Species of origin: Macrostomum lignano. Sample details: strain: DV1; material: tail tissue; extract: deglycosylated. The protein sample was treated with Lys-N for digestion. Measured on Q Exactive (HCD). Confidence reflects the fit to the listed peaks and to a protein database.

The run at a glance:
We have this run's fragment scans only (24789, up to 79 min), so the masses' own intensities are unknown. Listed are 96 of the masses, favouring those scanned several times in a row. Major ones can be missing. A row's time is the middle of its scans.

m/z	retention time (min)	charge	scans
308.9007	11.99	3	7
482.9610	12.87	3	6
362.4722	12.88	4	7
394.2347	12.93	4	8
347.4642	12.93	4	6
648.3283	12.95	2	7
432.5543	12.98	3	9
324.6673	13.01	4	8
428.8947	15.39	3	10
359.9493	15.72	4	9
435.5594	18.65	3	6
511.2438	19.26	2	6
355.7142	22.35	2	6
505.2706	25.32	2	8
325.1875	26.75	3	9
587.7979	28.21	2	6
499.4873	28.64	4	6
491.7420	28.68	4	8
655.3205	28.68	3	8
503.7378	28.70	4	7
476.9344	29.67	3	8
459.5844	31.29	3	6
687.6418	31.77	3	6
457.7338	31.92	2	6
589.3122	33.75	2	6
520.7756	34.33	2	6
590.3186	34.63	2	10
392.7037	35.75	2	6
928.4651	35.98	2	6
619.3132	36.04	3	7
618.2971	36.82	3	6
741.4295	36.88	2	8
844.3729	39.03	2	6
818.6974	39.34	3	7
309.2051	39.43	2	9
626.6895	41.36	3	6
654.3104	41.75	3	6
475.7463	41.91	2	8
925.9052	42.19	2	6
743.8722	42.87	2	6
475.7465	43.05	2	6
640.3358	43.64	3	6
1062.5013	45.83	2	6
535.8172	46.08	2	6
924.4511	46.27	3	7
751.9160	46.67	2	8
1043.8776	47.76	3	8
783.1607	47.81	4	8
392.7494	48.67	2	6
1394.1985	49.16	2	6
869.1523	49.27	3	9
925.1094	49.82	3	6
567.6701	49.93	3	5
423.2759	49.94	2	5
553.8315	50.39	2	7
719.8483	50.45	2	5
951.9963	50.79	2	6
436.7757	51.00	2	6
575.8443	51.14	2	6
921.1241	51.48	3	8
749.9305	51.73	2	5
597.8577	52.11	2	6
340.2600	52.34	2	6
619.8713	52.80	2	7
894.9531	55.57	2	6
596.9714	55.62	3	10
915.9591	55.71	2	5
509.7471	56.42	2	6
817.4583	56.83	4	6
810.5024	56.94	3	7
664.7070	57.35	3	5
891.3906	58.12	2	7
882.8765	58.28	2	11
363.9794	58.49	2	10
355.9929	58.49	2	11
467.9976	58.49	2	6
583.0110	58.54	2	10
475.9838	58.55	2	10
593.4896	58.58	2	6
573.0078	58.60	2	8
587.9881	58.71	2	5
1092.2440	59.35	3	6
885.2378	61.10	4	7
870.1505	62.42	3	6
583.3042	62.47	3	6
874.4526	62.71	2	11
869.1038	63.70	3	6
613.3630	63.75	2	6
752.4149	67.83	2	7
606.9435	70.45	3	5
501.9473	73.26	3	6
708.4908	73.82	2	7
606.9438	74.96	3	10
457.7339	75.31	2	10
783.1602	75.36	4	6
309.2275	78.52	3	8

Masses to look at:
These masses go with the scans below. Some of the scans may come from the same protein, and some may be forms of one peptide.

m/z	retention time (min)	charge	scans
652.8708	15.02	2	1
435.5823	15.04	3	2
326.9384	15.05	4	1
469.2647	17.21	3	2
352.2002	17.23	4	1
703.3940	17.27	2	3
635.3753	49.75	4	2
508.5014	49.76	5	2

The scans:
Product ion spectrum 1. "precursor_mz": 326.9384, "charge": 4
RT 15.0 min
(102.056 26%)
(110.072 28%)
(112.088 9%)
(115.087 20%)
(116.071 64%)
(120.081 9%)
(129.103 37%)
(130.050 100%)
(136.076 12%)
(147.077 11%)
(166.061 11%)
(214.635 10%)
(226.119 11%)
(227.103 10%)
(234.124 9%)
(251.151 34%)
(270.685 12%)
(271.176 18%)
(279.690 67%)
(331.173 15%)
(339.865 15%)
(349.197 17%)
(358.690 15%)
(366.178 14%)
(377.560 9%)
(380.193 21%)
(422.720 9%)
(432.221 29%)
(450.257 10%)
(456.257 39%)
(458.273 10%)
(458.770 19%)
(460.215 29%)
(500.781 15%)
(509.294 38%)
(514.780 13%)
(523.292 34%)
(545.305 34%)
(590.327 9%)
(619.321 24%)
Interpretation: KRSTISSREIQ, 0.85
Peak annotations:
(102.056 26%) <immonium E>
(110.072 28%) <?>
(112.088 9%) <immonium R-NH3>
(115.087 20%) <?>
(116.071 64%) <?>
(120.081 9%) <?>
(129.103 37%) <?>
(130.050 100%) <y1-NH3+>
(136.076 12%) <?>
(147.077 11%) <y1+>
(166.061 11%) <?>
(214.635 10%) <?>
(226.119 11%) <?>
(227.103 10%) <?>
(234.124 9%) <?>
(251.151 34%) <?>
(270.685 12%) <?>
(271.176 18%) <?>
(279.690 67%) <?>
(331.173 15%) <internal SSR>
(339.865 15%) <?>
(349.197 17%) <b9+++>
(358.690 15%) <?>
(366.178 14%) <?>
(377.560 9%) <?>
(380.193 21%) <?>
(422.720 9%) <?>
(432.221 29%) <?>
(450.257 10%) <b8-NH3++>
(456.257 39%) <b4-NH3+>
(458.273 10%) <internal RSTI>
(458.770 19%) <b8++>
(460.215 29%) <internal SSRE>
(500.781 15%) <?>
(509.294 38%) <?>
(514.780 13%) <b9-NH3++>
(523.292 34%) <b9++>
(545.305 34%) <y4+>
(590.327 9%) <?>
(619.321 24%) <?>

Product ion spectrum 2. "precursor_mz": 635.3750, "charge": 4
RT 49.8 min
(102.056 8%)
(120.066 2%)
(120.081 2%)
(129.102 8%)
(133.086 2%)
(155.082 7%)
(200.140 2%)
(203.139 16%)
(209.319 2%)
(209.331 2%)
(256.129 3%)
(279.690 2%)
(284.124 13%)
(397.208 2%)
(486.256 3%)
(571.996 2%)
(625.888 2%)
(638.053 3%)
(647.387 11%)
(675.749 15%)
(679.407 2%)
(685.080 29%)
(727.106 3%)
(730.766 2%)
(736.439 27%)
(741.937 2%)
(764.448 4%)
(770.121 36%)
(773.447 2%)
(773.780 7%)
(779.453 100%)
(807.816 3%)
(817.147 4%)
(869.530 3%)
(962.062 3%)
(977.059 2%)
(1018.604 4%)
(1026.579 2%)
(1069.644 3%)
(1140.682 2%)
Interpretation: KRSTISSREIQTAVRLLLPGELA, 0.90
Peak annotations:
(102.056 8%) <immonium E>
(120.066 2%) <?>
(120.081 2%) <?>
(129.102 8%) <?>
(133.086 2%) <?>
(155.082 7%) <internal PG>
(200.140 2%) <?>
(203.139 16%) <y2+>
(209.319 2%) <?>
(209.331 2%) <?>
(256.129 3%) <?>
(279.690 2%) <?>
(284.124 13%) <internal PGE>
(397.208 2%) <internal LPGE>
(486.256 3%) <y5+>
(571.996 2%) <b15+++>
(625.888 2%) <?>
(638.053 3%) <?>
(647.387 11%) <b17+++>
(675.749 15%) <?>
(679.407 2%) <?>
(685.080 29%) <b18+++>
(727.106 3%) <?>
(730.766 2%) <?>
(736.439 27%) <b20+++>
(741.937 2%) <?>
(764.448 4%) <?>
(770.121 36%) <?>
(773.447 2%) <?>
(773.780 7%) <?>
(779.453 100%) <?>
(807.816 3%) <?>
(817.147 4%) <b22+++>
(869.530 3%) <?>
(962.062 3%) <b17-NH3++>
(977.059 2%) <y18++>
(1018.604 4%) <b18-NH3++>
(1026.579 2%) <?>
(1069.644 3%) <?>
(1140.682 2%) <?>

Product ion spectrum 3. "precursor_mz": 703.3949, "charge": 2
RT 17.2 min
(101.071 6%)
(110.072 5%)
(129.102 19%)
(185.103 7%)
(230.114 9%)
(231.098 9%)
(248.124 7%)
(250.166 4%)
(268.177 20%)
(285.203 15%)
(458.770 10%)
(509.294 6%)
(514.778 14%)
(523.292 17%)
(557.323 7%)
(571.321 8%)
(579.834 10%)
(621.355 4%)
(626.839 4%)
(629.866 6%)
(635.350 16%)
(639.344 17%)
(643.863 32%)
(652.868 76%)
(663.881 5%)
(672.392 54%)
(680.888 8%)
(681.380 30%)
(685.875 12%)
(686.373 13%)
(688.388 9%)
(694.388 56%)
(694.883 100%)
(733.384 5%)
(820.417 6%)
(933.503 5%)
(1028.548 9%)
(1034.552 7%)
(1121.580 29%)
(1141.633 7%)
Relative to scan 1, the neutral mass is about 101.05 Da heavier. Shared peaks include scan 1's b8++ and b9++. Shifted by that mass: that scan's y1+ to 248.124 (y2+ here).
Interpretation: KRSTISSREIQT, 0.99
Peak annotations:
(101.071 6%) <immonium Q>
(110.072 5%) <?>
(129.102 19%) <?>
(185.103 7%) <?>
(230.114 9%) <y2-H2O+>
(231.098 9%) <y2-NH3+>
(248.124 7%) <y2+>
(250.166 4%) <?>
(268.177 20%) <b2-NH3+>
(285.203 15%) <b2+>
(458.770 10%) <b8++>
(509.294 6%) <?>
(514.778 14%) <b9-NH3++>
(523.292 17%) <b9++>
(557.323 7%) <?>
(571.321 8%) <b10-NH3++>
(579.834 10%) <b10++>
(621.355 4%) <?>
(626.839 4%) <?>
(629.866 6%) <?>
(635.350 16%) <b11-NH3++>
(639.344 17%) <y11++>
(643.863 32%) <b11++>
(652.868 76%) <?>
(663.881 5%) <?>
(672.392 54%) <?>
(680.888 8%) <?>
(681.380 30%) <?>
(685.875 12%) <?>
(686.373 13%) <?>
(688.388 9%) <?>
(694.388 56%) <precursor-H2O++>
(694.883 100%) <precursor-NH3++>
(733.384 5%) <y6+>
(820.417 6%) <y7+>
(933.503 5%) <y8+>
(1028.548 9%) <b9-NH3+>
(1034.552 7%) <y9+>
(1121.580 29%) <y10+>
(1141.633 7%) <b10-NH3+>

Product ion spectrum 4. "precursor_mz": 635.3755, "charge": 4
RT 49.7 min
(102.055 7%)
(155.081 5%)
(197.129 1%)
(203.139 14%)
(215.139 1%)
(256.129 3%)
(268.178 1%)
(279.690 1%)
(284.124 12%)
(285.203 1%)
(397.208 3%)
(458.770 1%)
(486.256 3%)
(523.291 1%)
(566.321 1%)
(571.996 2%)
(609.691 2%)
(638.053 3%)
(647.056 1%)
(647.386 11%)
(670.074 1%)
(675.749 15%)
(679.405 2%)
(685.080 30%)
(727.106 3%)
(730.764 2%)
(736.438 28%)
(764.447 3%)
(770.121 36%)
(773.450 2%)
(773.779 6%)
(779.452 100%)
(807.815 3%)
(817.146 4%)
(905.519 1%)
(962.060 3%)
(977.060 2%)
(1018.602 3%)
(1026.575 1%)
Same precursor as scan 2 and at about the same time. Shared peaks include scan 2's b15+++, b17+++, b18+++, b20+++, b22+++, y2+, y5+ and y18++.
Interpretation: KRSTISSREIQTAVRLLLPGELA, 0.99
Peak annotations:
(102.055 7%) <immonium E>
(155.081 5%) <internal PG>
(197.129 1%) <internal TI-H2O>
(203.139 14%) <y2+>
(215.139 1%) <internal TI>
(256.129 3%) <?>
(268.178 1%) <b2-NH3+>
(279.690 1%) <?>
(284.124 12%) <internal PGE>
(285.203 1%) <b2+>
(397.208 3%) <internal LPGE>
(458.770 1%) <b8++>
(486.256 3%) <y5+>
(523.291 1%) <b9++>
(566.321 1%) <?>
(571.996 2%) <b15+++>
(609.691 2%) <b16+++>
(638.053 3%) <?>
(647.056 1%) <?>
(647.386 11%) <b17+++>
(670.074 1%) <?>
(675.749 15%) <?>
(679.405 2%) <?>
(685.080 30%) <b18+++>
(727.106 3%) <?>
(730.764 2%) <?>
(736.438 28%) <b20+++>
(764.447 3%) <?>
(770.121 36%) <?>
(773.450 2%) <?>
(773.779 6%) <?>
(779.452 100%) <?>
(807.815 3%) <?>
(817.146 4%) <b22+++>
(905.519 1%) <b16-NH3++>
(962.060 3%) <b17-NH3++>
(977.060 2%) <y18++>
(1018.602 3%) <b18-NH3++>
(1026.575 1%) <?>

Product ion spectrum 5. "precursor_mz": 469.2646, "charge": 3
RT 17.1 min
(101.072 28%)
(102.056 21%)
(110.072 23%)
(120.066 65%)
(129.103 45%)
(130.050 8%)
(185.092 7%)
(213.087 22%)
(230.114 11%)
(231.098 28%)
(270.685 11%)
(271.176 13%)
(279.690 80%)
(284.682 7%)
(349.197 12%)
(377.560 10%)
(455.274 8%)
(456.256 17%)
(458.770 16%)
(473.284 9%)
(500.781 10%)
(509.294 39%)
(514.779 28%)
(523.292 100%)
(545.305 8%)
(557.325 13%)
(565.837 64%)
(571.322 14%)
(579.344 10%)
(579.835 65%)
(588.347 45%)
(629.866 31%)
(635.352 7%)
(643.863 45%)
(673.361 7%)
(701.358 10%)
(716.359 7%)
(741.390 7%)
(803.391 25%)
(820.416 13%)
Same neutral mass as scan 3, at another charge and at about the same time. Shared peaks include scan 3's b8++, b9++, b10++, b11++ and y7+.
Interpretation: KRSTISSREIQT, 0.99
Peak annotations:
(101.072 28%) <immonium Q>
(102.056 21%) <y1-H2O+>
(110.072 23%) <?>
(120.066 65%) <y1+>
(129.103 45%) <?>
(130.050 8%) <?>
(185.092 7%) <?>
(213.087 22%) <?>
(230.114 11%) <y2-H2O+>
(231.098 28%) <y2-NH3+>
(270.685 11%) <?>
(271.176 13%) <?>
(279.690 80%) <?>
(284.682 7%) <b5-H2O++>
(349.197 12%) <?>
(377.560 10%) <?>
(455.274 8%) <b4-H2O+>
(456.256 17%) <b4-NH3+>
(458.770 16%) <b8++>
(473.284 9%) <b4+>
(500.781 10%) <?>
(509.294 39%) <?>
(514.779 28%) <b9-NH3++>
(523.292 100%) <b9++>
(545.305 8%) <?>
(557.325 13%) <?>
(565.837 64%) <?>
(571.322 14%) <b10-NH3++>
(579.344 10%) <?>
(579.835 65%) <b10++>
(588.347 45%) <?>
(629.866 31%) <?>
(635.352 7%) <b11-NH3++>
(643.863 45%) <b11++>
(673.361 7%) <?>
(701.358 10%) <?>
(716.359 7%) <y6-NH3+>
(741.390 7%) <?>
(803.391 25%) <y7-NH3+>
(820.416 13%) <y7+>

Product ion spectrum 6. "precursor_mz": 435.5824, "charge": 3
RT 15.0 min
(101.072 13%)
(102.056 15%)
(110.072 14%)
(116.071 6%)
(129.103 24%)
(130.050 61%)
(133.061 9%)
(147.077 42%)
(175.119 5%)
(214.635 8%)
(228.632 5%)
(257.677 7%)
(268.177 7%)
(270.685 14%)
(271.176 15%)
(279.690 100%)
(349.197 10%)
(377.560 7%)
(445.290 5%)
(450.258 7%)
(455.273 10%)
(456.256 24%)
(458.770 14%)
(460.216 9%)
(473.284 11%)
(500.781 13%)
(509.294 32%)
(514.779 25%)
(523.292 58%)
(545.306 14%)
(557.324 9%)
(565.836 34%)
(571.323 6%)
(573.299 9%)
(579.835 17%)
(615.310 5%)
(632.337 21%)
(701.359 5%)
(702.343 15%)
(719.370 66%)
Same neutral mass as scan 1, at another charge and at about the same time. Shared peaks include that scan's b8++, b9++, y1+ and y4+.
Interpretation: KRSTISSREIQ, 0.99
Peak annotations:
(101.072 13%) <immonium Q>
(102.056 15%) <immonium E>
(110.072 14%) <?>
(116.071 6%) <?>
(129.103 24%) <?>
(130.050 61%) <y1-NH3+>
(133.061 9%) <?>
(147.077 42%) <y1+>
(175.119 5%) <?>
(214.635 8%) <?>
(228.632 5%) <b4-NH3++>
(257.677 7%) <?>
(268.177 7%) <b2-NH3+>
(270.685 14%) <?>
(271.176 15%) <?>
(279.690 100%) <?>
(349.197 10%) <?>
(377.560 7%) <?>
(445.290 5%) <a4+>
(450.258 7%) <b8-NH3++>
(455.273 10%) <b4-H2O+>
(456.256 24%) <b4-NH3+>
(458.770 14%) <b8++>
(460.216 9%) <internal SSRE>
(473.284 11%) <b4+>
(500.781 13%) <?>
(509.294 32%) <?>
(514.779 25%) <b9-NH3++>
(523.292 58%) <b9++>
(545.306 14%) <y4+>
(557.324 9%) <?>
(565.836 34%) <?>
(571.323 6%) <b10-NH3++>
(573.299 9%) <?>
(579.835 17%) <b10++>
(615.310 5%) <y5-NH3+>
(632.337 21%) <y5+>
(701.359 5%) <y6-H2O+>
(702.343 15%) <y6-NH3+>
(719.370 66%) <y6+>

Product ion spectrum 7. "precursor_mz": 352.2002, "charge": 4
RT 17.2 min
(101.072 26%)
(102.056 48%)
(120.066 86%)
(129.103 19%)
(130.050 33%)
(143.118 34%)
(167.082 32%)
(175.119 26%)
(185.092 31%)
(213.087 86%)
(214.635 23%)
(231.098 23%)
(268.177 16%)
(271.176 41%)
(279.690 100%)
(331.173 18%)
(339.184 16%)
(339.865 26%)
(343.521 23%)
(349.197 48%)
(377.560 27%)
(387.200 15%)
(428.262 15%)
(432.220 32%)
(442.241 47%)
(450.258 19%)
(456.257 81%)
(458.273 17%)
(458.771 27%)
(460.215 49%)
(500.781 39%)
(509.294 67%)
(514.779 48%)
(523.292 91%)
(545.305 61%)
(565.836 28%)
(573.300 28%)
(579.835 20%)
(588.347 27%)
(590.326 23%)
The same neutral mass as scan 5, in a different charge state and at about the same time. The peaks in common include scan 5's b8++, b9++, b10++ and y1+.
Interpretation: KRSTISSREIQT, 0.90
Peak annotations:
(101.072 26%) <immonium Q>
(102.056 48%) <y1-H2O+>
(120.066 86%) <y1+>
(129.103 19%) <?>
(130.050 33%) <?>
(143.118 34%) <?>
(167.082 32%) <?>
(175.119 26%) <?>
(185.092 31%) <?>
(213.087 86%) <?>
(214.635 23%) <?>
(231.098 23%) <y2-NH3+>
(268.177 16%) <b2-NH3+>
(271.176 41%) <?>
(279.690 100%) <?>
(331.173 18%) <internal SSR>
(339.184 16%) <?>
(339.865 26%) <?>
(343.521 23%) <?>
(349.197 48%) <b9+++>
(377.560 27%) <?>
(387.200 15%) <?>
(428.262 15%) <?>
(432.220 32%) <?>
(442.241 47%) <?>
(450.258 19%) <b8-NH3++>
(456.257 81%) <b4-NH3+>
(458.273 17%) <internal RSTI>
(458.771 27%) <b8++>
(460.215 49%) <internal SSRE>
(500.781 39%) <?>
(509.294 67%) <?>
(514.779 48%) <b9-NH3++>
(523.292 91%) <b9++>
(545.305 61%) <?>
(565.836 28%) <?>
(573.300 28%) <?>
(579.835 20%) <b10++>
(588.347 27%) <?>
(590.326 23%) <?>

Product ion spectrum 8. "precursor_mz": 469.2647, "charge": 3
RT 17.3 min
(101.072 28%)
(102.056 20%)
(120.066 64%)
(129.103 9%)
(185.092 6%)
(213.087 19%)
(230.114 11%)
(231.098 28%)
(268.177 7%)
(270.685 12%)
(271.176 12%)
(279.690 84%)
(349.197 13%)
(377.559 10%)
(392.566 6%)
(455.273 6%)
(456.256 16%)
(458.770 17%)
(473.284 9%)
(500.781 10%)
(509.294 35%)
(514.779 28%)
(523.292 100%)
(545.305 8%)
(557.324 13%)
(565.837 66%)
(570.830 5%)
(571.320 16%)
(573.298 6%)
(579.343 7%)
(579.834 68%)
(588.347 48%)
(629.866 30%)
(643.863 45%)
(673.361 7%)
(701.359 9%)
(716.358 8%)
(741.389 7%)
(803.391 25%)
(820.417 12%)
Same precursor as scan 5 and at about the same time. Recurring here: that scan's b4+, b8++, b9++, b10++, b11++, y1+ and y7+.
Interpretation: KRSTISSREIQT, 0.99
Peak annotations:
(101.072 28%) <immonium Q>
(102.056 20%) <y1-H2O+>
(120.066 64%) <y1+>
(129.103 9%) <?>
(185.092 6%) <?>
(213.087 19%) <?>
(230.114 11%) <y2-H2O+>
(231.098 28%) <y2-NH3+>
(268.177 7%) <b2-NH3+>
(270.685 12%) <?>
(271.176 12%) <?>
(279.690 84%) <?>
(349.197 13%) <?>
(377.559 10%) <?>
(392.566 6%) <?>
(455.273 6%) <b4-H2O+>
(456.256 16%) <b4-NH3+>
(458.770 17%) <b8++>
(473.284 9%) <b4+>
(500.781 10%) <?>
(509.294 35%) <?>
(514.779 28%) <b9-NH3++>
(523.292 100%) <b9++>
(545.305 8%) <?>
(557.324 13%) <?>
(565.837 66%) <?>
(570.830 5%) <b10-H2O++>
(571.320 16%) <b10-NH3++>
(573.298 6%) <?>
(579.343 7%) <?>
(579.834 68%) <b10++>
(588.347 48%) <?>
(629.866 30%) <?>
(643.863 45%) <b11++>
(673.361 7%) <?>
(701.359 9%) <?>
(716.358 8%) <y6-NH3+>
(741.389 7%) <?>
(803.391 25%) <y7-NH3+>
(820.417 12%) <y7+>

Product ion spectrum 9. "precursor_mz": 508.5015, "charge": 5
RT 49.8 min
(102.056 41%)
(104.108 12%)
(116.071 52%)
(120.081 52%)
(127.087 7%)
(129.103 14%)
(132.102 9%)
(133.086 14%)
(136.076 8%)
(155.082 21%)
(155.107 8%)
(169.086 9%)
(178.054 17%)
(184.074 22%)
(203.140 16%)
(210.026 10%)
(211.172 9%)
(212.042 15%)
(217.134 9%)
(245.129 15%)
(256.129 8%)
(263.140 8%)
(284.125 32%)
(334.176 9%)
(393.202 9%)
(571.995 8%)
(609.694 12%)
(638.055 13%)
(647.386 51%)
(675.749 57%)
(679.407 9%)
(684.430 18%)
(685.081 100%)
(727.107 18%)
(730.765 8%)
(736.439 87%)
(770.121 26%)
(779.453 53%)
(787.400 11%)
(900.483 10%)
The same neutral mass as scan 2, at another charge and at about the same time. The peaks in common include that scan's b15+++, b17+++, b18+++, b20+++ and y2+.
Interpretation: KRSTISSREIQTAVRLLLPGELA, 0.90
Peak annotations:
(102.056 41%) <immonium E>
(104.108 12%) <?>
(116.071 52%) <?>
(120.081 52%) <?>
(127.087 7%) <?>
(129.103 14%) <?>
(132.102 9%) <?>
(133.086 14%) <?>
(136.076 8%) <?>
(155.082 21%) <?>
(155.107 8%) <?>
(169.086 9%) <?>
(178.054 17%) <?>
(184.074 22%) <?>
(203.140 16%) <y2+>
(210.026 10%) <?>
(211.172 9%) <?>
(212.042 15%) <?>
(217.134 9%) <?>
(245.129 15%) <?>
(256.129 8%) <?>
(263.140 8%) <?>
(284.125 32%) <internal PGE>
(334.176 9%) <?>
(393.202 9%) <?>
(571.995 8%) <b15+++>
(609.694 12%) <b16+++>
(638.055 13%) <?>
(647.386 51%) <b17+++>
(675.749 57%) <?>
(679.407 9%) <?>
(684.430 18%) <?>
(685.081 100%) <b18+++>
(727.107 18%) <?>
(730.765 8%) <?>
(736.439 87%) <b20+++>
(770.121 26%) <?>
(779.453 53%) <?>
(787.400 11%) <?>
(900.483 10%) <?>

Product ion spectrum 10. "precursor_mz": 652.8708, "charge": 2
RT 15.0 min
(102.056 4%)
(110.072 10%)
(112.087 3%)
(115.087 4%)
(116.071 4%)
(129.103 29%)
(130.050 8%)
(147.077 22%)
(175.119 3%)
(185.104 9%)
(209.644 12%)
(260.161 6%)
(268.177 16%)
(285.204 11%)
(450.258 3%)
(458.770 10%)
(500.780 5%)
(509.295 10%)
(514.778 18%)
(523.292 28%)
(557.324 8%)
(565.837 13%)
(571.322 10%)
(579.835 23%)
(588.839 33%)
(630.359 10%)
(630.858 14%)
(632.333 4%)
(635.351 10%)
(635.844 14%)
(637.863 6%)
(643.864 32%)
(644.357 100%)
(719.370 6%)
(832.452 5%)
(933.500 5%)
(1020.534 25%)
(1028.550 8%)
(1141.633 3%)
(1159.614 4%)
Same neutral mass as scan 6, at another charge and at about the same time. Recurring here: scan 6's b8++, b9++, b10++, y1+, y5+ and y6+.
Interpretation: KRSTISSREIQ, 0.99
Peak annotations:
(102.056 4%) <immonium E>
(110.072 10%) <?>
(112.087 3%) <immonium R-NH3>
(115.087 4%) <?>
(116.071 4%) <?>
(129.103 29%) <?>
(130.050 8%) <y1-NH3+>
(147.077 22%) <y1+>
(175.119 3%) <?>
(185.104 9%) <?>
(209.644 12%) <?>
(260.161 6%) <y2+>
(268.177 16%) <b2-NH3+>
(285.204 11%) <b2+>
(450.258 3%) <b8-NH3++>
(458.770 10%) <b8++>
(500.780 5%) <?>
(509.295 10%) <?>
(514.778 18%) <b9-NH3++>
(523.292 28%) <b9++>
(557.324 8%) <?>
(565.837 13%) <?>
(571.322 10%) <b10-NH3++>
(579.835 23%) <b10++>
(588.839 33%) <?>
(630.359 10%) <?>
(630.858 14%) <?>
(632.333 4%) <y5+>
(635.351 10%) <?>
(635.844 14%) <?>
(637.863 6%) <?>
(643.864 32%) <precursor-H2O++>
(644.357 100%) <precursor-NH3++>
(719.370 6%) <y6+>
(832.452 5%) <y7+>
(933.500 5%) <y8+>
(1020.534 25%) <y9+>
(1028.550 8%) <b9-NH3+>
(1141.633 3%) <b10-NH3+>
(1159.614 4%) <y10-NH3+>

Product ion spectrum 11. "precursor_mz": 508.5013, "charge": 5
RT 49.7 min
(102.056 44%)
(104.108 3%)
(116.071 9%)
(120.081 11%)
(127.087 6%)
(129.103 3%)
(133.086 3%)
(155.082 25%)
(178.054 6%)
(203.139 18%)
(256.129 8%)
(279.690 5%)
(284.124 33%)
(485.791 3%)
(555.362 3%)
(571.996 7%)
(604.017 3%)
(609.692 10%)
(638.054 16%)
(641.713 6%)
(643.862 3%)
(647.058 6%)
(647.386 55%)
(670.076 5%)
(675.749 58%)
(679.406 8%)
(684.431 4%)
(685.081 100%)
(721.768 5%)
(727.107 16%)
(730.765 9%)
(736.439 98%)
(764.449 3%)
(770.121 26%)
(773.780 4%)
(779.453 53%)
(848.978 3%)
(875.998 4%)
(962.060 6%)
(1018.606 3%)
The same neutral mass as scan 2, at another charge and at about the same time. The peaks in common include scan 2's b15+++, b17+++, b18+++, b20+++ and y2+.
Interpretation: KRSTISSREIQTAVRLLLPGELA, 0.90
Peak annotations:
(102.056 44%) <immonium E>
(104.108 3%) <?>
(116.071 9%) <?>
(120.081 11%) <?>
(127.087 6%) <internal PG-CO>
(129.103 3%) <?>
(133.086 3%) <?>
(155.082 25%) <internal PG>
(178.054 6%) <?>
(203.139 18%) <y2+>
(256.129 8%) <?>
(279.690 5%) <?>
(284.124 33%) <internal PGE>
(485.791 3%) <?>
(555.362 3%) <?>
(571.996 7%) <b15+++>
(604.017 3%) <?>
(609.692 10%) <b16+++>
(638.054 16%) <?>
(641.713 6%) <?>
(643.862 3%) <b11++>
(647.058 6%) <?>
(647.386 55%) <b17+++>
(670.076 5%) <?>
(675.749 58%) <?>
(679.406 8%) <?>
(684.431 4%) <?>
(685.081 100%) <b18+++>
(721.768 5%) <?>
(727.107 16%) <?>
(730.765 9%) <?>
(736.439 98%) <b20+++>
(764.449 3%) <?>
(770.121 26%) <?>
(773.780 4%) <?>
(779.453 53%) <?>
(848.978 3%) <b15-NH3++>
(875.998 4%) <?>
(962.060 6%) <b17-NH3++>
(1018.606 3%) <b18-NH3++>

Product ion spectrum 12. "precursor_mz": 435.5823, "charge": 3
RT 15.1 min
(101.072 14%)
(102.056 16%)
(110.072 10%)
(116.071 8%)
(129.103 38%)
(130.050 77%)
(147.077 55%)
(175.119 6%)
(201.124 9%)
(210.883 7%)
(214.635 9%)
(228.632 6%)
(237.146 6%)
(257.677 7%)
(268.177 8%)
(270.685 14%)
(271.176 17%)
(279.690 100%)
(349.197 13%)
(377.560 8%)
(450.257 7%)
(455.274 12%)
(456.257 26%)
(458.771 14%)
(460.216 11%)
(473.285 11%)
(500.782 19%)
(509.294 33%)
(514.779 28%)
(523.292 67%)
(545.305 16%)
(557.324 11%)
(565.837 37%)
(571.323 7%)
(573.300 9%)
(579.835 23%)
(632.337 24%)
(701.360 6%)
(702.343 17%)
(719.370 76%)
Same precursor as scan 6 and at about the same time. The peaks in common include scan 6's b4+, b8++, b9++, b10++, y1+, y4+, y5+ and y6+.
Interpretation: KRSTISSREIQ, 0.99
Peak annotations:
(101.072 14%) <immonium Q>
(102.056 16%) <immonium E>
(110.072 10%) <?>
(116.071 8%) <?>
(129.103 38%) <?>
(130.050 77%) <y1-NH3+>
(147.077 55%) <y1+>
(175.119 6%) <?>
(201.124 9%) <internal IS>
(210.883 7%) <?>
(214.635 9%) <?>
(228.632 6%) <b4-NH3++>
(237.146 6%) <b4++>
(257.677 7%) <?>
(268.177 8%) <b2-NH3+>
(270.685 14%) <?>
(271.176 17%) <?>
(279.690 100%) <?>
(349.197 13%) <?>
(377.560 8%) <?>
(450.257 7%) <b8-NH3++>
(455.274 12%) <b4-H2O+>
(456.257 26%) <b4-NH3+>
(458.771 14%) <b8++>
(460.216 11%) <internal SSRE>
(473.285 11%) <b4+>
(500.782 19%) <?>
(509.294 33%) <?>
(514.779 28%) <b9-NH3++>
(523.292 67%) <b9++>
(545.305 16%) <y4+>
(557.324 11%) <?>
(565.837 37%) <?>
(571.323 7%) <b10-NH3++>
(573.300 9%) <?>
(579.835 23%) <b10++>
(632.337 24%) <y5+>
(701.360 6%) <y6-H2O+>
(702.343 17%) <y6-NH3+>
(719.370 76%) <y6+>

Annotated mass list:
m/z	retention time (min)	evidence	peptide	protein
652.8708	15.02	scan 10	KRSTISSREIQ	Histone H2B (A0A1I8IDS8)
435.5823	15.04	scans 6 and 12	KRSTISSREIQ	Histone H2B (A0A1I8IDS8)
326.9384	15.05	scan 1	KRSTISSREIQ	Histone H2B (A0A1I8IDS8)
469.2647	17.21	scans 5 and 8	KRSTISSREIQT	Histone H2B (A0A1I8IDS8)
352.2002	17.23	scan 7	KRSTISSREIQT	Histone H2B (A0A1I8IDS8)
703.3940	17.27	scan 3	KRSTISSREIQT	Histone H2B (A0A1I8IDS8)
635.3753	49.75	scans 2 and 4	KRSTISSREIQTAVRLLLPGELA	Histone H2B (A0A1I8IDS8)
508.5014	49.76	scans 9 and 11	KRSTISSREIQTAVRLLLPGELA	Histone H2B (A0A1I8IDS8)

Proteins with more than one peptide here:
- Scans 1, 2, 3, 4, 5, 6, 7, 8, 9, 10, 11 and 12: 3 peptides of Histone H2B (A0A1I8IDS8). These scans cover residues 300-322 of its 565 residues.